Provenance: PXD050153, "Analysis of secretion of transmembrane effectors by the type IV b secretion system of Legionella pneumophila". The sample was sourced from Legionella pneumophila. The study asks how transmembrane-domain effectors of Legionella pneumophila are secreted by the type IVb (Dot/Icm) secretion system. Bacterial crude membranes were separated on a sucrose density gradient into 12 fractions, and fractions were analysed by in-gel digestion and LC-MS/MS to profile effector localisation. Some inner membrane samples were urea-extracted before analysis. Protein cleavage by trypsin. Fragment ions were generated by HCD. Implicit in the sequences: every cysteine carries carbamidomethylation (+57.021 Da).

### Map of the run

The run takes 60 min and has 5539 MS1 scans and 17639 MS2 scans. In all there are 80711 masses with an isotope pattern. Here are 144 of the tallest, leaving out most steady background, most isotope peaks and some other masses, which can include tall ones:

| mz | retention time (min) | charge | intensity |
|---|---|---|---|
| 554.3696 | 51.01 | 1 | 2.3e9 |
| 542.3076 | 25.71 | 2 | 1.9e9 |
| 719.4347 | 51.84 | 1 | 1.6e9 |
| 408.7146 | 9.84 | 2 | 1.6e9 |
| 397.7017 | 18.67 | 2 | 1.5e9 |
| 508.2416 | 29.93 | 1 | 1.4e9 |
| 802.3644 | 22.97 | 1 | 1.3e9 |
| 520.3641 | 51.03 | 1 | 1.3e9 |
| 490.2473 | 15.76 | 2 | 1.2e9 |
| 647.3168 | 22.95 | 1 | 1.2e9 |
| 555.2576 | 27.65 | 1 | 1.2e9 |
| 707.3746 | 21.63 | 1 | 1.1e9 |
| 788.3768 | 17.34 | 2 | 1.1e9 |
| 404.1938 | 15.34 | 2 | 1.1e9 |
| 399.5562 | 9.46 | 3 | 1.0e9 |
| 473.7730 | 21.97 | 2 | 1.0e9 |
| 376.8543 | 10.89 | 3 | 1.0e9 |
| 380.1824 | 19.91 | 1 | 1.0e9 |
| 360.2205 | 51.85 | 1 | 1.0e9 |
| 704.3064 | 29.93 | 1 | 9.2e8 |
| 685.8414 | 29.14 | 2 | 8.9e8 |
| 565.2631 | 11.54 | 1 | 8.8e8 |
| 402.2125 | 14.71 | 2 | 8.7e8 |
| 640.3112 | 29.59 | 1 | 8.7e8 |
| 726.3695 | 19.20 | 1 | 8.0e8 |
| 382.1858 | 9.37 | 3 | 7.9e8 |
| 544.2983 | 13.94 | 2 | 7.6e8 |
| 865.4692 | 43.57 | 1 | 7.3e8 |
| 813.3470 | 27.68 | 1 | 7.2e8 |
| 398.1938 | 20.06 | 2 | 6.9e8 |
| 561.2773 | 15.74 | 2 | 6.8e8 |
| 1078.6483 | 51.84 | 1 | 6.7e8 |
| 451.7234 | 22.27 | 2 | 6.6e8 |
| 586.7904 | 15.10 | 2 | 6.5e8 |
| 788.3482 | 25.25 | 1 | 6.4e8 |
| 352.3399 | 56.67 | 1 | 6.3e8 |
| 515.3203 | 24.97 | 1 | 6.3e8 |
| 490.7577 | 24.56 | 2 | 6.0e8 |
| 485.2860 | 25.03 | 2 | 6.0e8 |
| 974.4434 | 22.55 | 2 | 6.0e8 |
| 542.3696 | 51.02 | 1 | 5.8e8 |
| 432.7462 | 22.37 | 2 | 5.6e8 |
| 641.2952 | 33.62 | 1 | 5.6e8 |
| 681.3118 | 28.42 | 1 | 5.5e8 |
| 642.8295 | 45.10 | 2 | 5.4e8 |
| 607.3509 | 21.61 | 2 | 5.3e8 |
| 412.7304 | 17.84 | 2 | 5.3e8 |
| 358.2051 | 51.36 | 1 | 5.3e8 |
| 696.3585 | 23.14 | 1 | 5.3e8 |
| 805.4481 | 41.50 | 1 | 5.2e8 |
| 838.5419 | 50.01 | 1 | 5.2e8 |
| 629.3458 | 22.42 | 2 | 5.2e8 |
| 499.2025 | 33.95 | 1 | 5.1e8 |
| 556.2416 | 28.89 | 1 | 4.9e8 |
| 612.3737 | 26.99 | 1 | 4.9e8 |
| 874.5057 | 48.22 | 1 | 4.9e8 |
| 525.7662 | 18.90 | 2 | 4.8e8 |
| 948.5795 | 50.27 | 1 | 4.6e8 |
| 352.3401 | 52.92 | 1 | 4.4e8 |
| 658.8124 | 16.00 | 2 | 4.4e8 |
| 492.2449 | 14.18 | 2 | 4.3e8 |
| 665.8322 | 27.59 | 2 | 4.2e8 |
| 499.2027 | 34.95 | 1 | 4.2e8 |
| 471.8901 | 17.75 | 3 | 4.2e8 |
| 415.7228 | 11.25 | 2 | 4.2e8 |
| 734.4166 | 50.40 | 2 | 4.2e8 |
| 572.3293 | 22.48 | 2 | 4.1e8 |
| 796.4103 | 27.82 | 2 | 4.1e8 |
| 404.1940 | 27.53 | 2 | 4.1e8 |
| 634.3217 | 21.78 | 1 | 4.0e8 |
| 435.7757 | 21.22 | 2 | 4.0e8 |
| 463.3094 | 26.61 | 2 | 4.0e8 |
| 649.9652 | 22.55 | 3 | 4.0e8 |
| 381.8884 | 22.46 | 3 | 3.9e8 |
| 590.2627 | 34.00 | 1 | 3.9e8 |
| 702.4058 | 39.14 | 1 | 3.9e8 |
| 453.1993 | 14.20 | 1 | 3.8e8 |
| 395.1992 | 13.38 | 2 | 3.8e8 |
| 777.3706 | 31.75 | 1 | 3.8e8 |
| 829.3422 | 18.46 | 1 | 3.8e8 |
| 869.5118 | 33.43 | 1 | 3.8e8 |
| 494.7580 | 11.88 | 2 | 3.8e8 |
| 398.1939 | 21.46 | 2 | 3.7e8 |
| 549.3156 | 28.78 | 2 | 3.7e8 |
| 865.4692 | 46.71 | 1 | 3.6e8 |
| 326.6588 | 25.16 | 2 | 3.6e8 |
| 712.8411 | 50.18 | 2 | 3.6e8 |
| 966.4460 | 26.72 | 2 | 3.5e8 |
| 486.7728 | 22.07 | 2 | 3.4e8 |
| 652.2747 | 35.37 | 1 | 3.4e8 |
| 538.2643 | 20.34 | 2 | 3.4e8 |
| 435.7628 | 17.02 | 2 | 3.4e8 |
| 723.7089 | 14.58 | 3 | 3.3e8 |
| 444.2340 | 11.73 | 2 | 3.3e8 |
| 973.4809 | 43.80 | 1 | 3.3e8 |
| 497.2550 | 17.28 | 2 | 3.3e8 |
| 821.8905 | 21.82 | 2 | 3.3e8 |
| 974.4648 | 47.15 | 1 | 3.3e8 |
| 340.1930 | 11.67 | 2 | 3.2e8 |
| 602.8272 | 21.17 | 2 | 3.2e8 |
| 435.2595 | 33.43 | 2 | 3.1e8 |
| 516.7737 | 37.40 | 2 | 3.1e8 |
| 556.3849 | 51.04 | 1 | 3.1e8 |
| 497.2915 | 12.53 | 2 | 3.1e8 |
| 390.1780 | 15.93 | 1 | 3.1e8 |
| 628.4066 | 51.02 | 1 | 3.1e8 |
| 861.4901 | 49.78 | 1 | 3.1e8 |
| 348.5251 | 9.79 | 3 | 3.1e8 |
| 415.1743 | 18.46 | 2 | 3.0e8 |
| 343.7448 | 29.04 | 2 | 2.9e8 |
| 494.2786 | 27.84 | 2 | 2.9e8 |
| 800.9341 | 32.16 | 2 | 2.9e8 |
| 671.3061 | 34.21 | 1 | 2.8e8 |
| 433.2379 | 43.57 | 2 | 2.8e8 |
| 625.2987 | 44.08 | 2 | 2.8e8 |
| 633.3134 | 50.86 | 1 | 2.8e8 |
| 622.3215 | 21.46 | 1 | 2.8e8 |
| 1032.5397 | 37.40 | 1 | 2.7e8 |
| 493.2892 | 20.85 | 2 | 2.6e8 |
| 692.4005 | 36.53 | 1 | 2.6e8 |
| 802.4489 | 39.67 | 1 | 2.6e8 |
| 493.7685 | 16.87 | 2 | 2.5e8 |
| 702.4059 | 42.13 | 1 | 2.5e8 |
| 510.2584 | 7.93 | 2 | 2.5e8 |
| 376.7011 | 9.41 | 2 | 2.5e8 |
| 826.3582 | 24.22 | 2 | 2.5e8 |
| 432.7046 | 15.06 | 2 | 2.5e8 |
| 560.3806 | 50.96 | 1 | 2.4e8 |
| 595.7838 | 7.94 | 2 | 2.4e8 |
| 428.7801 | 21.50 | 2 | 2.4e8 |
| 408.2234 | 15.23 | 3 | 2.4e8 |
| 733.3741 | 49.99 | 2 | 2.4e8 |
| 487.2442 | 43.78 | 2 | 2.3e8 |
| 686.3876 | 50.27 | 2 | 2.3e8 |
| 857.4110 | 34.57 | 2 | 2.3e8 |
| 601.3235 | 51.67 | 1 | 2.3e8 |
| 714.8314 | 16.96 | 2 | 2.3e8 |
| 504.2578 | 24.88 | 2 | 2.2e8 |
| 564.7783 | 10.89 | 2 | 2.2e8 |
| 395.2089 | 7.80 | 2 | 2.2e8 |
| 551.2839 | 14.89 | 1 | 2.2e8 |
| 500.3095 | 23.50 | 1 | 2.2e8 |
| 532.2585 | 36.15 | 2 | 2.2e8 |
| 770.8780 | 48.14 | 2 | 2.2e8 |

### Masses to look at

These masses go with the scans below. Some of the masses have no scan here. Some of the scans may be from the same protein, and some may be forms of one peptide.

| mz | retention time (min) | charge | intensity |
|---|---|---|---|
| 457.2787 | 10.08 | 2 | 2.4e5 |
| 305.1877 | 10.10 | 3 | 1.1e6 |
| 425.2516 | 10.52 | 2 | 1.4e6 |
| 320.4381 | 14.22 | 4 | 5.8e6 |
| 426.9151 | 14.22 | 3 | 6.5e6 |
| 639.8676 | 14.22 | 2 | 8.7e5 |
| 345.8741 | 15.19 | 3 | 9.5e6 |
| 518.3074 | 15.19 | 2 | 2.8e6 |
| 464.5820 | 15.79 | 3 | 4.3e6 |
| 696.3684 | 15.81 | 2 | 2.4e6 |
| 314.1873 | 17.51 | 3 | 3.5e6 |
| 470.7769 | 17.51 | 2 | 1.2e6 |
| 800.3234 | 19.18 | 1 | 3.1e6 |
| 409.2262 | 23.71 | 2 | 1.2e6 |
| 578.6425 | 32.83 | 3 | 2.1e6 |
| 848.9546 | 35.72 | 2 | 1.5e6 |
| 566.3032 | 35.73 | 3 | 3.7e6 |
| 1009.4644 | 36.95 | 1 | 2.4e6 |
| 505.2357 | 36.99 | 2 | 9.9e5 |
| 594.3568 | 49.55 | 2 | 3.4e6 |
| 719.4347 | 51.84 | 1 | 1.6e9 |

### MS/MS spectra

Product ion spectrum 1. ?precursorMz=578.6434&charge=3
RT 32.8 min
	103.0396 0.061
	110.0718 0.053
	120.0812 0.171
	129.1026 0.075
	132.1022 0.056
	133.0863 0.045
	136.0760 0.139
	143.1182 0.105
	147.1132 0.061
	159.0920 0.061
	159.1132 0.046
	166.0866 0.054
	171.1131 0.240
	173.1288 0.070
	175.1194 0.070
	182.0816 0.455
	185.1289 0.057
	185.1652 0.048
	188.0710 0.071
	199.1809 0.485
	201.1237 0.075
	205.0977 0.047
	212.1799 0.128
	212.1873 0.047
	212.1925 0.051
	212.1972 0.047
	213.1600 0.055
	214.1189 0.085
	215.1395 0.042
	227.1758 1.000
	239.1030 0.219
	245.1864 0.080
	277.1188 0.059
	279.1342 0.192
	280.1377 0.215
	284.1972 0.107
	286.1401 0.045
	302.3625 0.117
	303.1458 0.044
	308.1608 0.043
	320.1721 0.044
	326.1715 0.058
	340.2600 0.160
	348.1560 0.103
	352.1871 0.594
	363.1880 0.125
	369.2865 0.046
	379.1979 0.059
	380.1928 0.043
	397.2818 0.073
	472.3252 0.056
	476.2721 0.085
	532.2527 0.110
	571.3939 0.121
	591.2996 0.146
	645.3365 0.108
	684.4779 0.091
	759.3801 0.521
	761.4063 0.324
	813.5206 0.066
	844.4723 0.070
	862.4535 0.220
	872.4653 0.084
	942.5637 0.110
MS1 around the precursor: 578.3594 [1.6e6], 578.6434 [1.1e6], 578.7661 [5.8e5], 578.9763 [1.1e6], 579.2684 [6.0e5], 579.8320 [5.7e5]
Possible identities:
1) YRPDLNITGIDISEK	99%
Source protein: Methyltransferase type 11 domain-containing protein (Q6BE92)
Ion assignments:
y1-H2O	129.1026
Y immonium	136.0760
y1	147.1132
internal GID	286.1401
b2-NH3	303.1458
b2	320.1721
internal PDL	326.1715
y3	363.1880
b6++	380.1928
y4	476.2721
b4	532.2527
y5	591.2996
b5	645.3365
b6	759.3801
y7	761.4063
a7	844.4723
y8	862.4535
b7	872.4653

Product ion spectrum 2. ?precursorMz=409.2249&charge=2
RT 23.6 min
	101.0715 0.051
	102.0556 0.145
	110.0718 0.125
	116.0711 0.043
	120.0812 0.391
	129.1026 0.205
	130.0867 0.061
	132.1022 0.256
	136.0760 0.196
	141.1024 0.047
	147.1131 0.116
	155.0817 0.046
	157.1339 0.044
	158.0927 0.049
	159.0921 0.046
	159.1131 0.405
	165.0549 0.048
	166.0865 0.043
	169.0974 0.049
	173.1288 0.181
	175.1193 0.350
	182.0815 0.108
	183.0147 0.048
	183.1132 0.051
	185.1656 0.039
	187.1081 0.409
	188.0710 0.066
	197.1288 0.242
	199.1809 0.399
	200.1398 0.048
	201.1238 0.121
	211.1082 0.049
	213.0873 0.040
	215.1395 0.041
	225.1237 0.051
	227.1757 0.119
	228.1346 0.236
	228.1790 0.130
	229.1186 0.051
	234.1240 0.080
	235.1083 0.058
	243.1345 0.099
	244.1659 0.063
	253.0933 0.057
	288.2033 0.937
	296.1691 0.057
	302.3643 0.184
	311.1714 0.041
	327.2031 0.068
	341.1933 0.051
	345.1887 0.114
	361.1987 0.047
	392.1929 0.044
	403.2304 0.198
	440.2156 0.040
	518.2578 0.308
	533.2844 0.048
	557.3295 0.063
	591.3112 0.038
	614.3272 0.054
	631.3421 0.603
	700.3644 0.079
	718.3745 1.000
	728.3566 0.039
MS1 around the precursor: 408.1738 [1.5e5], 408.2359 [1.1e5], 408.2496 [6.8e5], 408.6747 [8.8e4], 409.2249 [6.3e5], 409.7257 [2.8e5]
Possible identities:
1) VSLDDLR	99%
Source protein: NAD(P)H:quinone oxidoreductase (wrbA, A0A378KCI3)
Ion assignments:
y1-NH3	158.0927
a2	159.1131
b2-H2O	169.0974
internal SL-CO	173.1288
y1	175.1193
internal SL-H2O	183.1132
b2	187.1081
internal SL	201.1238
internal LD	229.1186
y2	288.2033
y3	403.2304
y4	518.2578
y5	631.3421
y6-H2O	700.3644
y6	718.3745

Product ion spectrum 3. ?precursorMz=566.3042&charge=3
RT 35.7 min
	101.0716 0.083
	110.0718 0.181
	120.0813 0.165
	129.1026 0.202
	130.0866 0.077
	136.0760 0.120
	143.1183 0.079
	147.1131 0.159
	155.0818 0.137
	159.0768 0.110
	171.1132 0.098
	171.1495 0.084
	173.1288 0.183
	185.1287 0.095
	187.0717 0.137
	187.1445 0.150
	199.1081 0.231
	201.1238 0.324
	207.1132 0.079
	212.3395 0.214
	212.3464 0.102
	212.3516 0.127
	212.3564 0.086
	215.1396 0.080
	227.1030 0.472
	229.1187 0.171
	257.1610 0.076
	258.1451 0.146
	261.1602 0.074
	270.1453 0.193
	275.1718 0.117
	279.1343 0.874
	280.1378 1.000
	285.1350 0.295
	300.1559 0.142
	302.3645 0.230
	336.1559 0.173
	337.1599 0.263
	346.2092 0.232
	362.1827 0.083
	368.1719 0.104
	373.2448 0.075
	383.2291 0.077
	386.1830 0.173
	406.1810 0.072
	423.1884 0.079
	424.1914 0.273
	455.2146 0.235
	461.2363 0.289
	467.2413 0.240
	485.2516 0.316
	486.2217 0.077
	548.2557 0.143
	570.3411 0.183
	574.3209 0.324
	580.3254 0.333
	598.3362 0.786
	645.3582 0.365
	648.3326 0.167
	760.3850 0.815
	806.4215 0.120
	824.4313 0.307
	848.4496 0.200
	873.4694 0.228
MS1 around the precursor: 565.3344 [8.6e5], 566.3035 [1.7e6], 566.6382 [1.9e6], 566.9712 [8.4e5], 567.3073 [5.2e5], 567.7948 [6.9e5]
Possible identities:
1) FHTVIPEIDALDAQK	99%
Source protein: 2-oxoglutarate dehydrogenase E1 component (JBJ86_08275, A0AAN5PGQ1)
Ion assignments:
Q immonium	101.0716
H immonium	110.0718
F immonium	120.0813
y1-H2O	129.1026
y1-NH3	130.0866
y1	147.1131
internal DA-CO	159.0768
internal TV-CO	173.1288
internal AL	185.1287
internal DA	187.0717
internal PE-CO	199.1081
internal TV	201.1238
internal PE	227.1030
internal ID	229.1187
y2-H2O	257.1610
y2-NH3	258.1451
y2	275.1718
b2	285.1350
internal IDA	300.1559
y3	346.2092
b3-H2O	368.1719
b3	386.1830
internal PEID	455.2146
y4	461.2363
b4-H2O	467.2413
b4	485.2516
a5	570.3411
y5	574.3209
b5-H2O	580.3254
b5	598.3362
y6	645.3582
y7	760.3850
b7-H2O	806.4215
b7	824.4313
y8	873.4694

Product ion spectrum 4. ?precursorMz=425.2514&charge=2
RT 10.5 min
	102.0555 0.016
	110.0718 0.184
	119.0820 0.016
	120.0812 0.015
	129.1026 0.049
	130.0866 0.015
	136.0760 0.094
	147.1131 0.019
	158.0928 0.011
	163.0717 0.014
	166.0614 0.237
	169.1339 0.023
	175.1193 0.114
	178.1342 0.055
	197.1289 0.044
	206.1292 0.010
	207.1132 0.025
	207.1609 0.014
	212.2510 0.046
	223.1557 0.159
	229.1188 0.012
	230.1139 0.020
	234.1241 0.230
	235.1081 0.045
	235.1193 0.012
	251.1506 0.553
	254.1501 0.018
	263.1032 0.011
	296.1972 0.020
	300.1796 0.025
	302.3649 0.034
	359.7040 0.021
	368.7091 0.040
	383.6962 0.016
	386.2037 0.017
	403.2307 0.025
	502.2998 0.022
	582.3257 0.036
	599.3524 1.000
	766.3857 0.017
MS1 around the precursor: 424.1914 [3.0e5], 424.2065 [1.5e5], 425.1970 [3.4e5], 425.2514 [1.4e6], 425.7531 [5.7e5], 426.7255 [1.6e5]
Possible identities:
1) LHPVVER	99%
Source protein: 2-oxoglutarate dehydrogenase E1 component (JBJ86_08275, A0AAN5PGQ1)
Ion assignments:
E immonium	102.0555
H immonium	110.0718
y1-NH3	158.0928
internal PV-CO	169.1339
y1	175.1193
internal PV	197.1289
a2	223.1557
internal VE	229.1188
internal HP	235.1193
b2	251.1506
internal PVV	296.1972
y5++	300.1796
y6-H2O++	359.7040
y6++	368.7091
y3-NH3	386.2037
y3	403.2307
y4	502.2998
y5-NH3	582.3257
y5	599.3524

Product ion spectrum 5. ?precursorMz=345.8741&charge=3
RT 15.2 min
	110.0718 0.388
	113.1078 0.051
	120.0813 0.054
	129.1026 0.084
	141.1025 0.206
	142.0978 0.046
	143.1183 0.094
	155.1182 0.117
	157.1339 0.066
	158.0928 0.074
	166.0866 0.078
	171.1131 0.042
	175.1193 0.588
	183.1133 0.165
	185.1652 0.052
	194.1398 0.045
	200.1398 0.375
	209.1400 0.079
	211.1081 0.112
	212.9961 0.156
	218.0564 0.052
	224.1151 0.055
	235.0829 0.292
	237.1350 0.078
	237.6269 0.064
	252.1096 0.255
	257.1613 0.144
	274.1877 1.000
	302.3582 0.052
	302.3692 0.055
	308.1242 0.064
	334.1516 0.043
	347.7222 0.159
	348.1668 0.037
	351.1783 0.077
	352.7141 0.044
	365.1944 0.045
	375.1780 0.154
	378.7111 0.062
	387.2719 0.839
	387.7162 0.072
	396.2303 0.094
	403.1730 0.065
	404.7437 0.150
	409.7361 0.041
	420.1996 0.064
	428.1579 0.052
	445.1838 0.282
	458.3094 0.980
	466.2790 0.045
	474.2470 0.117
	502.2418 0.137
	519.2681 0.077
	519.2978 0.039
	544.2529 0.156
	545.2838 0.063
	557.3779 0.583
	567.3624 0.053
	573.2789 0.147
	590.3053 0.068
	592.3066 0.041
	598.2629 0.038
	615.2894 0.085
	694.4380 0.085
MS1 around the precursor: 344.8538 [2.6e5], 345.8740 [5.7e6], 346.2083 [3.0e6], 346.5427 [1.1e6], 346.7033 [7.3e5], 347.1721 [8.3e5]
Possible identities:
1) NLNHVAIVR	99%
Source protein: 2-oxoglutarate dehydrogenase E1 component (JBJ86_08275, A0AAN5PGQ1)
Ion assignments:
H immonium	110.0718
internal VA-CO	143.1183
y1-NH3	158.0928
internal VA	171.1131
y1	175.1193
y3++	194.1398
a2	200.1398
internal HV-CO	209.1400
b2-NH3	211.1081
internal NH-CO	224.1151
internal HV	237.1350
internal NH	252.1096
y2-NH3	257.1613
y2	274.1877
y6++	347.7222
internal NHV	351.1783
internal LNH	365.1944
y3	387.2719
y7-NH3++	396.2303
y7++	404.7437
y4	458.3094
y5	557.3779
y6	694.4380

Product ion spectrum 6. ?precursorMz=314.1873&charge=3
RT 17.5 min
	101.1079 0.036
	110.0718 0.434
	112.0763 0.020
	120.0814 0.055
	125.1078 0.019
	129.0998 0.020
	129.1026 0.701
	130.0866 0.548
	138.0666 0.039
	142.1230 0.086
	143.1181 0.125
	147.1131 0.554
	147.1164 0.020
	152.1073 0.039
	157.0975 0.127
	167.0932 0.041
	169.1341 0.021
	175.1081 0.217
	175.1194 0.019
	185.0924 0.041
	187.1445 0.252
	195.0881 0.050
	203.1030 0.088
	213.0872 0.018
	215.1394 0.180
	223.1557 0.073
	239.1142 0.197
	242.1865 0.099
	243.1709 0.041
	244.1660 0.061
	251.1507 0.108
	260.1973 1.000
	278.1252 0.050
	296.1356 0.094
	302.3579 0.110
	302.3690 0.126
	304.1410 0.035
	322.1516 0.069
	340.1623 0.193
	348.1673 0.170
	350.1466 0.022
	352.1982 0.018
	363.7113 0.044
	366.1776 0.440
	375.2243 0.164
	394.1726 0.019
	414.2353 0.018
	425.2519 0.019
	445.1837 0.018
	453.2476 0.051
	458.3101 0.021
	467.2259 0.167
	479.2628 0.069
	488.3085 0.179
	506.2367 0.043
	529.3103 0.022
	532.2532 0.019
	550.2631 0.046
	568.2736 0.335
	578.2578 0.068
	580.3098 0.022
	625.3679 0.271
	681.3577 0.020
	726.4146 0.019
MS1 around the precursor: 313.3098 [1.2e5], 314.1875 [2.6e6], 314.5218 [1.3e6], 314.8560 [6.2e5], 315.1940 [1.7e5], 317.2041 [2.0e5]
Possible identities:
1) LTTHIDLK	99%
Source protein: Methyltransferase type 11 domain-containing protein (Q6BE92)
Ion assignments:
K immonium	101.1079
H immonium	110.0718
y1-H2O	129.1026
y1-NH3	130.0866
y1	147.1131
internal TT-CO	175.1081
internal TT-H2O	185.0924
a2	187.1445
internal TT	203.1030
b2	215.1394
internal HI-CO	223.1557
internal TH	239.1142
y2-H2O	242.1865
y2-NH3	243.1709
internal HI	251.1507
y2	260.1973
internal TTH-H2O	322.1516
internal TTH	340.1623
internal THI	352.1982
y6++	363.7113
internal HID	366.1776
y3	375.2243
y7++	414.2353
a4	425.2519
b4	453.2476
internal THID	467.2259
internal HIDL	479.2628
y4	488.3085
y5	625.3679
b6	681.3577
y6	726.4146

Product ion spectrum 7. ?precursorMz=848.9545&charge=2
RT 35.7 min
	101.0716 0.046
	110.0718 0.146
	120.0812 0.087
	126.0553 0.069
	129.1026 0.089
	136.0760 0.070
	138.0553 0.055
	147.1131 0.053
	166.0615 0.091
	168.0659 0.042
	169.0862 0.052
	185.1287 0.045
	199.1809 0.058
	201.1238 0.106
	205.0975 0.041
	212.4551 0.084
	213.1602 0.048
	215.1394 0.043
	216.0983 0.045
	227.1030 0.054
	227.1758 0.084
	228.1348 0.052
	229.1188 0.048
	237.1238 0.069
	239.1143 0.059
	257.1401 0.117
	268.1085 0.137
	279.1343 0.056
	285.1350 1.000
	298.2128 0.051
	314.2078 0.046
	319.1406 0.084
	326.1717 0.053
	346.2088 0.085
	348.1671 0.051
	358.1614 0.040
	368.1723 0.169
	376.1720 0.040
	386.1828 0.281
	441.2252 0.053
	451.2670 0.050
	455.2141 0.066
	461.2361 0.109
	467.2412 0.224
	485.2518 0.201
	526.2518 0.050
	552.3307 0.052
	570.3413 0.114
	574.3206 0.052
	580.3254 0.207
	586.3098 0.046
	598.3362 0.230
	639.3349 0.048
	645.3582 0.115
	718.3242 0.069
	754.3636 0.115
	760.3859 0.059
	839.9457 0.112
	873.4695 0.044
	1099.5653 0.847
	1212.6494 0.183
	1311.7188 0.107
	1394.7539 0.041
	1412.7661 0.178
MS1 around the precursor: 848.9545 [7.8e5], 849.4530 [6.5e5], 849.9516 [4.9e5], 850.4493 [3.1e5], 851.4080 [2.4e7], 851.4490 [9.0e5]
The same neutral mass as scan 3, at another charge and at about the same time. The peaks in common include that scan's b5, y1, y3, y4, y5, y6, y7 and y8.
Possible identities:
1) FHTVIPEIDALDAQK	99%
Source protein: 2-oxoglutarate dehydrogenase E1 component (JBJ86_08275, A0AAN5PGQ1)
Ion assignments:
Q immonium	101.0716
H immonium	110.0718
F immonium	120.0812
y1-H2O	129.1026
y1	147.1131
internal AL	185.1287
internal TV	201.1238
internal VI	213.1602
internal PE	227.1030
internal ID	229.1188
internal HT	239.1143
a2	257.1401
b2	285.1350
internal TVI	314.2078
y3	346.2088
internal EID	358.1614
b3-H2O	368.1723
b3	386.1828
internal HTVI	451.2670
internal PEID	455.2141
y4	461.2361
b4-H2O	467.2412
b4	485.2518
internal PEIDA	526.2518
a5	570.3413
y5	574.3206
b5-H2O	580.3254
b5	598.3362
internal PEIDAL	639.3349
y6	645.3582
y7	760.3859
parent-H2O++	839.9457
y8	873.4695
y10	1099.5653
y11	1212.6494
y12	1311.7188
y13-H2O	1394.7539
y13	1412.7661

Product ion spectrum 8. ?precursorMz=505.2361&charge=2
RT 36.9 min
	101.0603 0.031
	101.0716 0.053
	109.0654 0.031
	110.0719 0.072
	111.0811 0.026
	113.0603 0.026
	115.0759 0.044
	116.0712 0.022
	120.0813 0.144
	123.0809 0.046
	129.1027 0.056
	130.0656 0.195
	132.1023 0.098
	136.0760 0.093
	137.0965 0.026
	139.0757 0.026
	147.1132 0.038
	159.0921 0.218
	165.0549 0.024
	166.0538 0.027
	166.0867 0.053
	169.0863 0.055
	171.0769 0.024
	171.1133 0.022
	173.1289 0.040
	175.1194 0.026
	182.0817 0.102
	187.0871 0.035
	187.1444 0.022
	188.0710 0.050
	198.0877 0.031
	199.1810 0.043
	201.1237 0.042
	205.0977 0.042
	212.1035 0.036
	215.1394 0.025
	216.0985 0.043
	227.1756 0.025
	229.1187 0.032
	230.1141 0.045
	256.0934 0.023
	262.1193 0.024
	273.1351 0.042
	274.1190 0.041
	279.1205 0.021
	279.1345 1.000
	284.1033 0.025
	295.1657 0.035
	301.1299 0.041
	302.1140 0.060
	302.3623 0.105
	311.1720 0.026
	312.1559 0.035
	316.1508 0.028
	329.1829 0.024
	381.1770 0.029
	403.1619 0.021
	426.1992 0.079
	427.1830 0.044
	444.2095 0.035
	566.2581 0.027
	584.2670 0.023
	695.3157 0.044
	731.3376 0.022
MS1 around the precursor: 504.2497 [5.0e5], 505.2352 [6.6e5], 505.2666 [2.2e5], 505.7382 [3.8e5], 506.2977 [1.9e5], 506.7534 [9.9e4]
Possible identities:
1) QSLDWTPY	95%
Source protein: 2-oxoglutarate dehydrogenase E1 component (JBJ86_08275, A0AAN5PGQ1)
Ion assignments:
a1	101.0716
Y immonium	136.0760
W immonium	159.0921
internal SL-CO	173.1289
y1	182.0817
b2-H2O	198.0877
internal SL	201.1237
b2	216.0985
internal LD	229.1187
internal DW-CO	274.1190
y2	279.1345
internal DW	302.1140
b3-H2O	311.1720
b3-NH3	312.1559
internal SLD	316.1508
b3	329.1829
internal DWT	403.1619
b4-H2O	426.1992
b4-NH3	427.1830
b4	444.2095
y4	566.2581
b6	731.3376

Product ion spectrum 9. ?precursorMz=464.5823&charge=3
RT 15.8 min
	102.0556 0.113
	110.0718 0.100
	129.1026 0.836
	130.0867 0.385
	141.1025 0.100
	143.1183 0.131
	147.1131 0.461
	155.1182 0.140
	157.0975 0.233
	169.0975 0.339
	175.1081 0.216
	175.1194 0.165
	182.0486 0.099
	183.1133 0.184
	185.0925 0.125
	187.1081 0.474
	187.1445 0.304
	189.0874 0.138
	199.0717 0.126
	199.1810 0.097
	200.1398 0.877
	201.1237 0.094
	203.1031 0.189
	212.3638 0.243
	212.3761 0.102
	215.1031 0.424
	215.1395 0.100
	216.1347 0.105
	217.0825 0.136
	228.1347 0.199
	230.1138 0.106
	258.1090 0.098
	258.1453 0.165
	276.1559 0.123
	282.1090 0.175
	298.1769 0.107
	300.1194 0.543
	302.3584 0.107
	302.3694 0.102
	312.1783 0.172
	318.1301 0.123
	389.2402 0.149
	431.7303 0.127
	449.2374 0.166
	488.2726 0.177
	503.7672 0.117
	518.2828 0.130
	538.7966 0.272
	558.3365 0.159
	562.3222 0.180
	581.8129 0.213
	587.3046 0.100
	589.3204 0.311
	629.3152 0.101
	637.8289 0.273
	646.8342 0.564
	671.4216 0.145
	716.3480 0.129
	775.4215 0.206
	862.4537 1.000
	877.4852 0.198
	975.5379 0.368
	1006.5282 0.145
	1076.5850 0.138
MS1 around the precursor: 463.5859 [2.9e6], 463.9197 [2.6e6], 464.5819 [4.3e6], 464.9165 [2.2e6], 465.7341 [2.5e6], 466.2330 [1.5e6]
Possible identities:
1) VDTTISKEELEK	99%
Source protein: 2-oxoglutarate dehydrogenase E1 component (JBJ86_08275, A0AAN5PGQ1)
Ion assignments:
E immonium	102.0556
y1-H2O	129.1026
y1-NH3	130.0867
y1	147.1131
internal TT-CO	175.1081
internal IS-H2O	183.1133
internal TT-H2O	185.0925
a2	187.1081
internal TI-CO	187.1445
internal DT-CO	189.0874
internal DT-H2O	199.0717
internal IS	201.1237
internal TT	203.1031
b2	215.1031
internal TI	215.1395
internal SK	216.1347
internal DT	217.0825
y2-H2O	258.1453
y2	276.1559
internal DTT-H2O	300.1194
internal DTT	318.1301
y3	389.2402
y7++	431.7303
y8++	488.2726
y4	518.2828
y9++	538.7966
y10++	589.3204
y5-H2O	629.3152
y11-H2O++	637.8289
y11++	646.8342
y6	775.4215
y7	862.4537
y8	975.5379
y9	1076.5850

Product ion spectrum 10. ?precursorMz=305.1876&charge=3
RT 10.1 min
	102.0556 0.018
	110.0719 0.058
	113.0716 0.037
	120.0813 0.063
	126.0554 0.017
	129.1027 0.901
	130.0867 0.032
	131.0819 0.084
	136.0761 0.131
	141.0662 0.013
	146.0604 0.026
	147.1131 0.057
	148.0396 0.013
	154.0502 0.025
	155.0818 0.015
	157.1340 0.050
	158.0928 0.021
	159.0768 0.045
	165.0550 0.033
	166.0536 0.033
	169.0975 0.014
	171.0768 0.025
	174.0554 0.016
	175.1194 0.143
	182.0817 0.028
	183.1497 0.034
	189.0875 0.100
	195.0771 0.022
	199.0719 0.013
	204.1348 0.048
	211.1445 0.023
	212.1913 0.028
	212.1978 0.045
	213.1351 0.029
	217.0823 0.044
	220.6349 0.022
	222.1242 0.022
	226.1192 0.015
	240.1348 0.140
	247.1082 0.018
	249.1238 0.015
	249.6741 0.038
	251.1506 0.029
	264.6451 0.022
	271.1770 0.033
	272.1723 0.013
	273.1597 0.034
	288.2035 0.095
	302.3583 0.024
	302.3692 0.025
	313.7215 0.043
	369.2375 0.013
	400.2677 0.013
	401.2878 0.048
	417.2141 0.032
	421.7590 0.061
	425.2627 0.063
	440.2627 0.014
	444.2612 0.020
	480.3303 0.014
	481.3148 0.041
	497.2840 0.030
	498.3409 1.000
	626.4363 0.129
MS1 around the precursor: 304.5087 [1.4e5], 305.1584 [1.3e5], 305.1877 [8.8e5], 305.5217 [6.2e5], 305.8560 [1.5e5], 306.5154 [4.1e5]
Possible identities:
1) ASEKPILR	99%
Source protein: Methyltransferase type 11 domain-containing protein (Q6BE92)
Ion assignments:
E immonium	102.0556
a2	131.0819
b2-H2O	141.0662
y1-NH3	158.0928
b2	159.0768
y1	175.1194
internal PI-CO	183.1497
internal SE-CO	189.0875
internal SE-H2O	199.0719
internal PI	211.1445
internal SE	217.0823
y4++	249.6741
y2-NH3	271.1770
y2	288.2035
y5++	313.7215
y6-H2O++	369.2375
y3	401.2878
y7++	421.7590
y4-H2O	480.3303
y4-NH3	481.3148
y4	498.3409
y5	626.4363

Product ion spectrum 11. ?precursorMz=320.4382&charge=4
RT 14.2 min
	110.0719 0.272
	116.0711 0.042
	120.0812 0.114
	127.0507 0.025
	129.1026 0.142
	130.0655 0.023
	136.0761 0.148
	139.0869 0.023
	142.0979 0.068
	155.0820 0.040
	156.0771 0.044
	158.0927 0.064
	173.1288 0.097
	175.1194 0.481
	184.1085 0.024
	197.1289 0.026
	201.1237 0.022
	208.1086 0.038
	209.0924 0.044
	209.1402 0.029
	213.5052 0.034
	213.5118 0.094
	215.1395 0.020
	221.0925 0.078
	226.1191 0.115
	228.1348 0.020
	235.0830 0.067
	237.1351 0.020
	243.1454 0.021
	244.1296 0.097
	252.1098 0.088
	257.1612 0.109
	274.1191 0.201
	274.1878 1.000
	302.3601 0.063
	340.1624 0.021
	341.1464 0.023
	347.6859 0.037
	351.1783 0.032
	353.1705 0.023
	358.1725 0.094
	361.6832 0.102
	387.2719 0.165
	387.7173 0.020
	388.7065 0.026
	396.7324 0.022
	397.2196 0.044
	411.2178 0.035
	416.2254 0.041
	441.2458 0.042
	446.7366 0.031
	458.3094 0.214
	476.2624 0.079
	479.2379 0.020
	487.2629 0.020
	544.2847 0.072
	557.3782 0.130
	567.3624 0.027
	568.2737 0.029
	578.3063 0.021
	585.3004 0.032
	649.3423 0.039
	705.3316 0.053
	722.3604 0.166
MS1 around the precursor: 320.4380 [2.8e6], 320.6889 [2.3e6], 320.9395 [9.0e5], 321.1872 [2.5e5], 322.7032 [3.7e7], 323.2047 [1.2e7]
Relative to scan 5, this peptide measures about 243.12 Da heavier. Shared peaks include scan 5's y1, y2, y3, y4 and y5.
Possible identities:
1) DKNLNHVAIVR	95%
Source protein: 2-oxoglutarate dehydrogenase E1 component (JBJ86_08275, A0AAN5PGQ1)
Ion assignments:
H immonium	110.0719
y1-NH3	158.0927
y1	175.1194
internal HV-CO	209.1402
b2-H2O	226.1191
internal NL	228.1348
internal HV	237.1351
internal KN	243.1454
b2	244.1296
internal NH	252.1098
y2-NH3	257.1612
y2	274.1878
b3-H2O	340.1624
b3-NH3	341.1464
internal NHV	351.1783
b6-NH3++	353.1705
b3	358.1725
b6++	361.6832
y3	387.2719
b7++	411.2178
b8++	446.7366
y4	458.3094
internal NLNH	479.2379
y5	557.3782
b5-NH3	568.2737
b5	585.3004
b6-NH3	705.3316
b6	722.3604

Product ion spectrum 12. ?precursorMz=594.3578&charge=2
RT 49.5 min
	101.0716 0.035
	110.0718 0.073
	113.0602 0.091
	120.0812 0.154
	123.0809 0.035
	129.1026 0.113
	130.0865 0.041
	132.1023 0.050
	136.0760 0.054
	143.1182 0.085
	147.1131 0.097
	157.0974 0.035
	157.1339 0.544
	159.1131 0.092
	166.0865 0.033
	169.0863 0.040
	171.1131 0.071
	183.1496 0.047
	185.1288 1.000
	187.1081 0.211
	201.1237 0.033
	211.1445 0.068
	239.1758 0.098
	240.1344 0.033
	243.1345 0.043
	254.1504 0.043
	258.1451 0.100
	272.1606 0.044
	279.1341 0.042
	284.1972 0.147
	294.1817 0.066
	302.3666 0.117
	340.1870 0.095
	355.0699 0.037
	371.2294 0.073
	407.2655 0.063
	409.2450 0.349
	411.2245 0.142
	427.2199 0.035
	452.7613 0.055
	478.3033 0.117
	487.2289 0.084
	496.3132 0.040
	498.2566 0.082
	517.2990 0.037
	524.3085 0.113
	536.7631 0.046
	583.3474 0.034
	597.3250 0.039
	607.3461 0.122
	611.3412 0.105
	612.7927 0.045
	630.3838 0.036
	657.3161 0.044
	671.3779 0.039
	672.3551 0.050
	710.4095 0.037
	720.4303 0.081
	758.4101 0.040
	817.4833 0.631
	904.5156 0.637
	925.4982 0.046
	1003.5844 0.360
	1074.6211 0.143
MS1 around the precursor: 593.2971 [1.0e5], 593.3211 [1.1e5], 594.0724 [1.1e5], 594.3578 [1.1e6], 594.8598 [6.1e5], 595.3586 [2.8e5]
Possible identities:
1) LAVSPLEALFK	99%
Source protein: 2-oxoglutarate dehydrogenase E1 component (JBJ86_08275, A0AAN5PGQ1)
Ion assignments:
F immonium	120.0812
y1-H2O	129.1026
y1-NH3	130.0865
internal AV-CO	143.1182
y1	147.1131
a2	157.1339
internal VS-CO	159.1131
internal AV	171.1131
internal PL-CO	183.1496
b2	185.1288
internal VS	187.1081
internal PL	211.1445
internal AVS-H2O	240.1344
internal LE	243.1345
internal AVS	258.1451
b3	284.1972
y2	294.1817
internal PLE	340.1870
b4	371.2294
y3	407.2655
y7++	409.2450
internal PLEA	411.2245
internal SPLE	427.2199
y8++	452.7613
y4	478.3033
internal PLEAL	524.3085
y5	607.3461
internal PLEALF	671.3779
b7	710.4095
y6	720.4303
y7	817.4833
y8	904.5156
y9	1003.5844
y10	1074.6211

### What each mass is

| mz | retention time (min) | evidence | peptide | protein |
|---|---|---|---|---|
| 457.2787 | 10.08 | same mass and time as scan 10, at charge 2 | ASEKPILR | Methyltransferase type 11 domain-containing protein (Q6BE92) |
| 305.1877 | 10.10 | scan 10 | ASEKPILR | Methyltransferase type 11 domain-containing protein (Q6BE92) |
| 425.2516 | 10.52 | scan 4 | LHPVVER | 2-oxoglutarate dehydrogenase E1 component (A0AAN5PGQ1) |
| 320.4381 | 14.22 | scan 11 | DKNLNHVAIVR | 2-oxoglutarate dehydrogenase E1 component (A0AAN5PGQ1) |
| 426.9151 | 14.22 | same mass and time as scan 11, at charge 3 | DKNLNHVAIVR | 2-oxoglutarate dehydrogenase E1 component (A0AAN5PGQ1) |
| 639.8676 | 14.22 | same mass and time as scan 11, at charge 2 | DKNLNHVAIVR | 2-oxoglutarate dehydrogenase E1 component (A0AAN5PGQ1) |
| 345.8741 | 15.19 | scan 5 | NLNHVAIVR | 2-oxoglutarate dehydrogenase E1 component (A0AAN5PGQ1) |
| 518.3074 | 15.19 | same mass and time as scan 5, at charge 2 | NLNHVAIVR | 2-oxoglutarate dehydrogenase E1 component (A0AAN5PGQ1) |
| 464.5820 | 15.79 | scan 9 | VDTTISKEELEK | 2-oxoglutarate dehydrogenase E1 component (A0AAN5PGQ1) |
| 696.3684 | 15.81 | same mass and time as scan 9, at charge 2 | VDTTISKEELEK | 2-oxoglutarate dehydrogenase E1 component (A0AAN5PGQ1) |
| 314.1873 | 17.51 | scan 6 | LTTHIDLK | Methyltransferase type 11 domain-containing protein (Q6BE92) |
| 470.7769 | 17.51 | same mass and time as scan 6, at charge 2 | LTTHIDLK | Methyltransferase type 11 domain-containing protein (Q6BE92) |
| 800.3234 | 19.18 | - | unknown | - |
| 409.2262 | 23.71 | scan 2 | VSLDDLR | wrbA |
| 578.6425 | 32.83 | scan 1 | YRPDLNITGIDISEK | Methyltransferase type 11 domain-containing protein (Q6BE92) |
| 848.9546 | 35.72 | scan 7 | FHTVIPEIDALDAQK | 2-oxoglutarate dehydrogenase E1 component (A0AAN5PGQ1) |
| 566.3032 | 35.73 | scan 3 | FHTVIPEIDALDAQK | 2-oxoglutarate dehydrogenase E1 component (A0AAN5PGQ1) |
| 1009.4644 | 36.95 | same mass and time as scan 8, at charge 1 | QSLDWTPY | 2-oxoglutarate dehydrogenase E1 component (A0AAN5PGQ1) |
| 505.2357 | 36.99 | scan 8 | QSLDWTPY | 2-oxoglutarate dehydrogenase E1 component (A0AAN5PGQ1) |
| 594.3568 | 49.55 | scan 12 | LAVSPLEALFK | 2-oxoglutarate dehydrogenase E1 component (A0AAN5PGQ1) |
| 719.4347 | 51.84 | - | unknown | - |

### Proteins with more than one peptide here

- Scans 1, 6 and 10: 3 peptides of Methyltransferase type 11 domain-containing protein (Q6BE92). These scans cover residues 75-89, 103-110 and 163-170 of its 222 residues.
- Scans 3, 4, 5, 7, 8, 9, 11 and 12: 7 peptides of 2-oxoglutarate dehydrogenase E1 component (JBJ86_08275, A0AAN5PGQ1). These scans cover residues 538-545, 554-565, 579-585, 796-806, 809-823 and 844-854 of its 944 residues.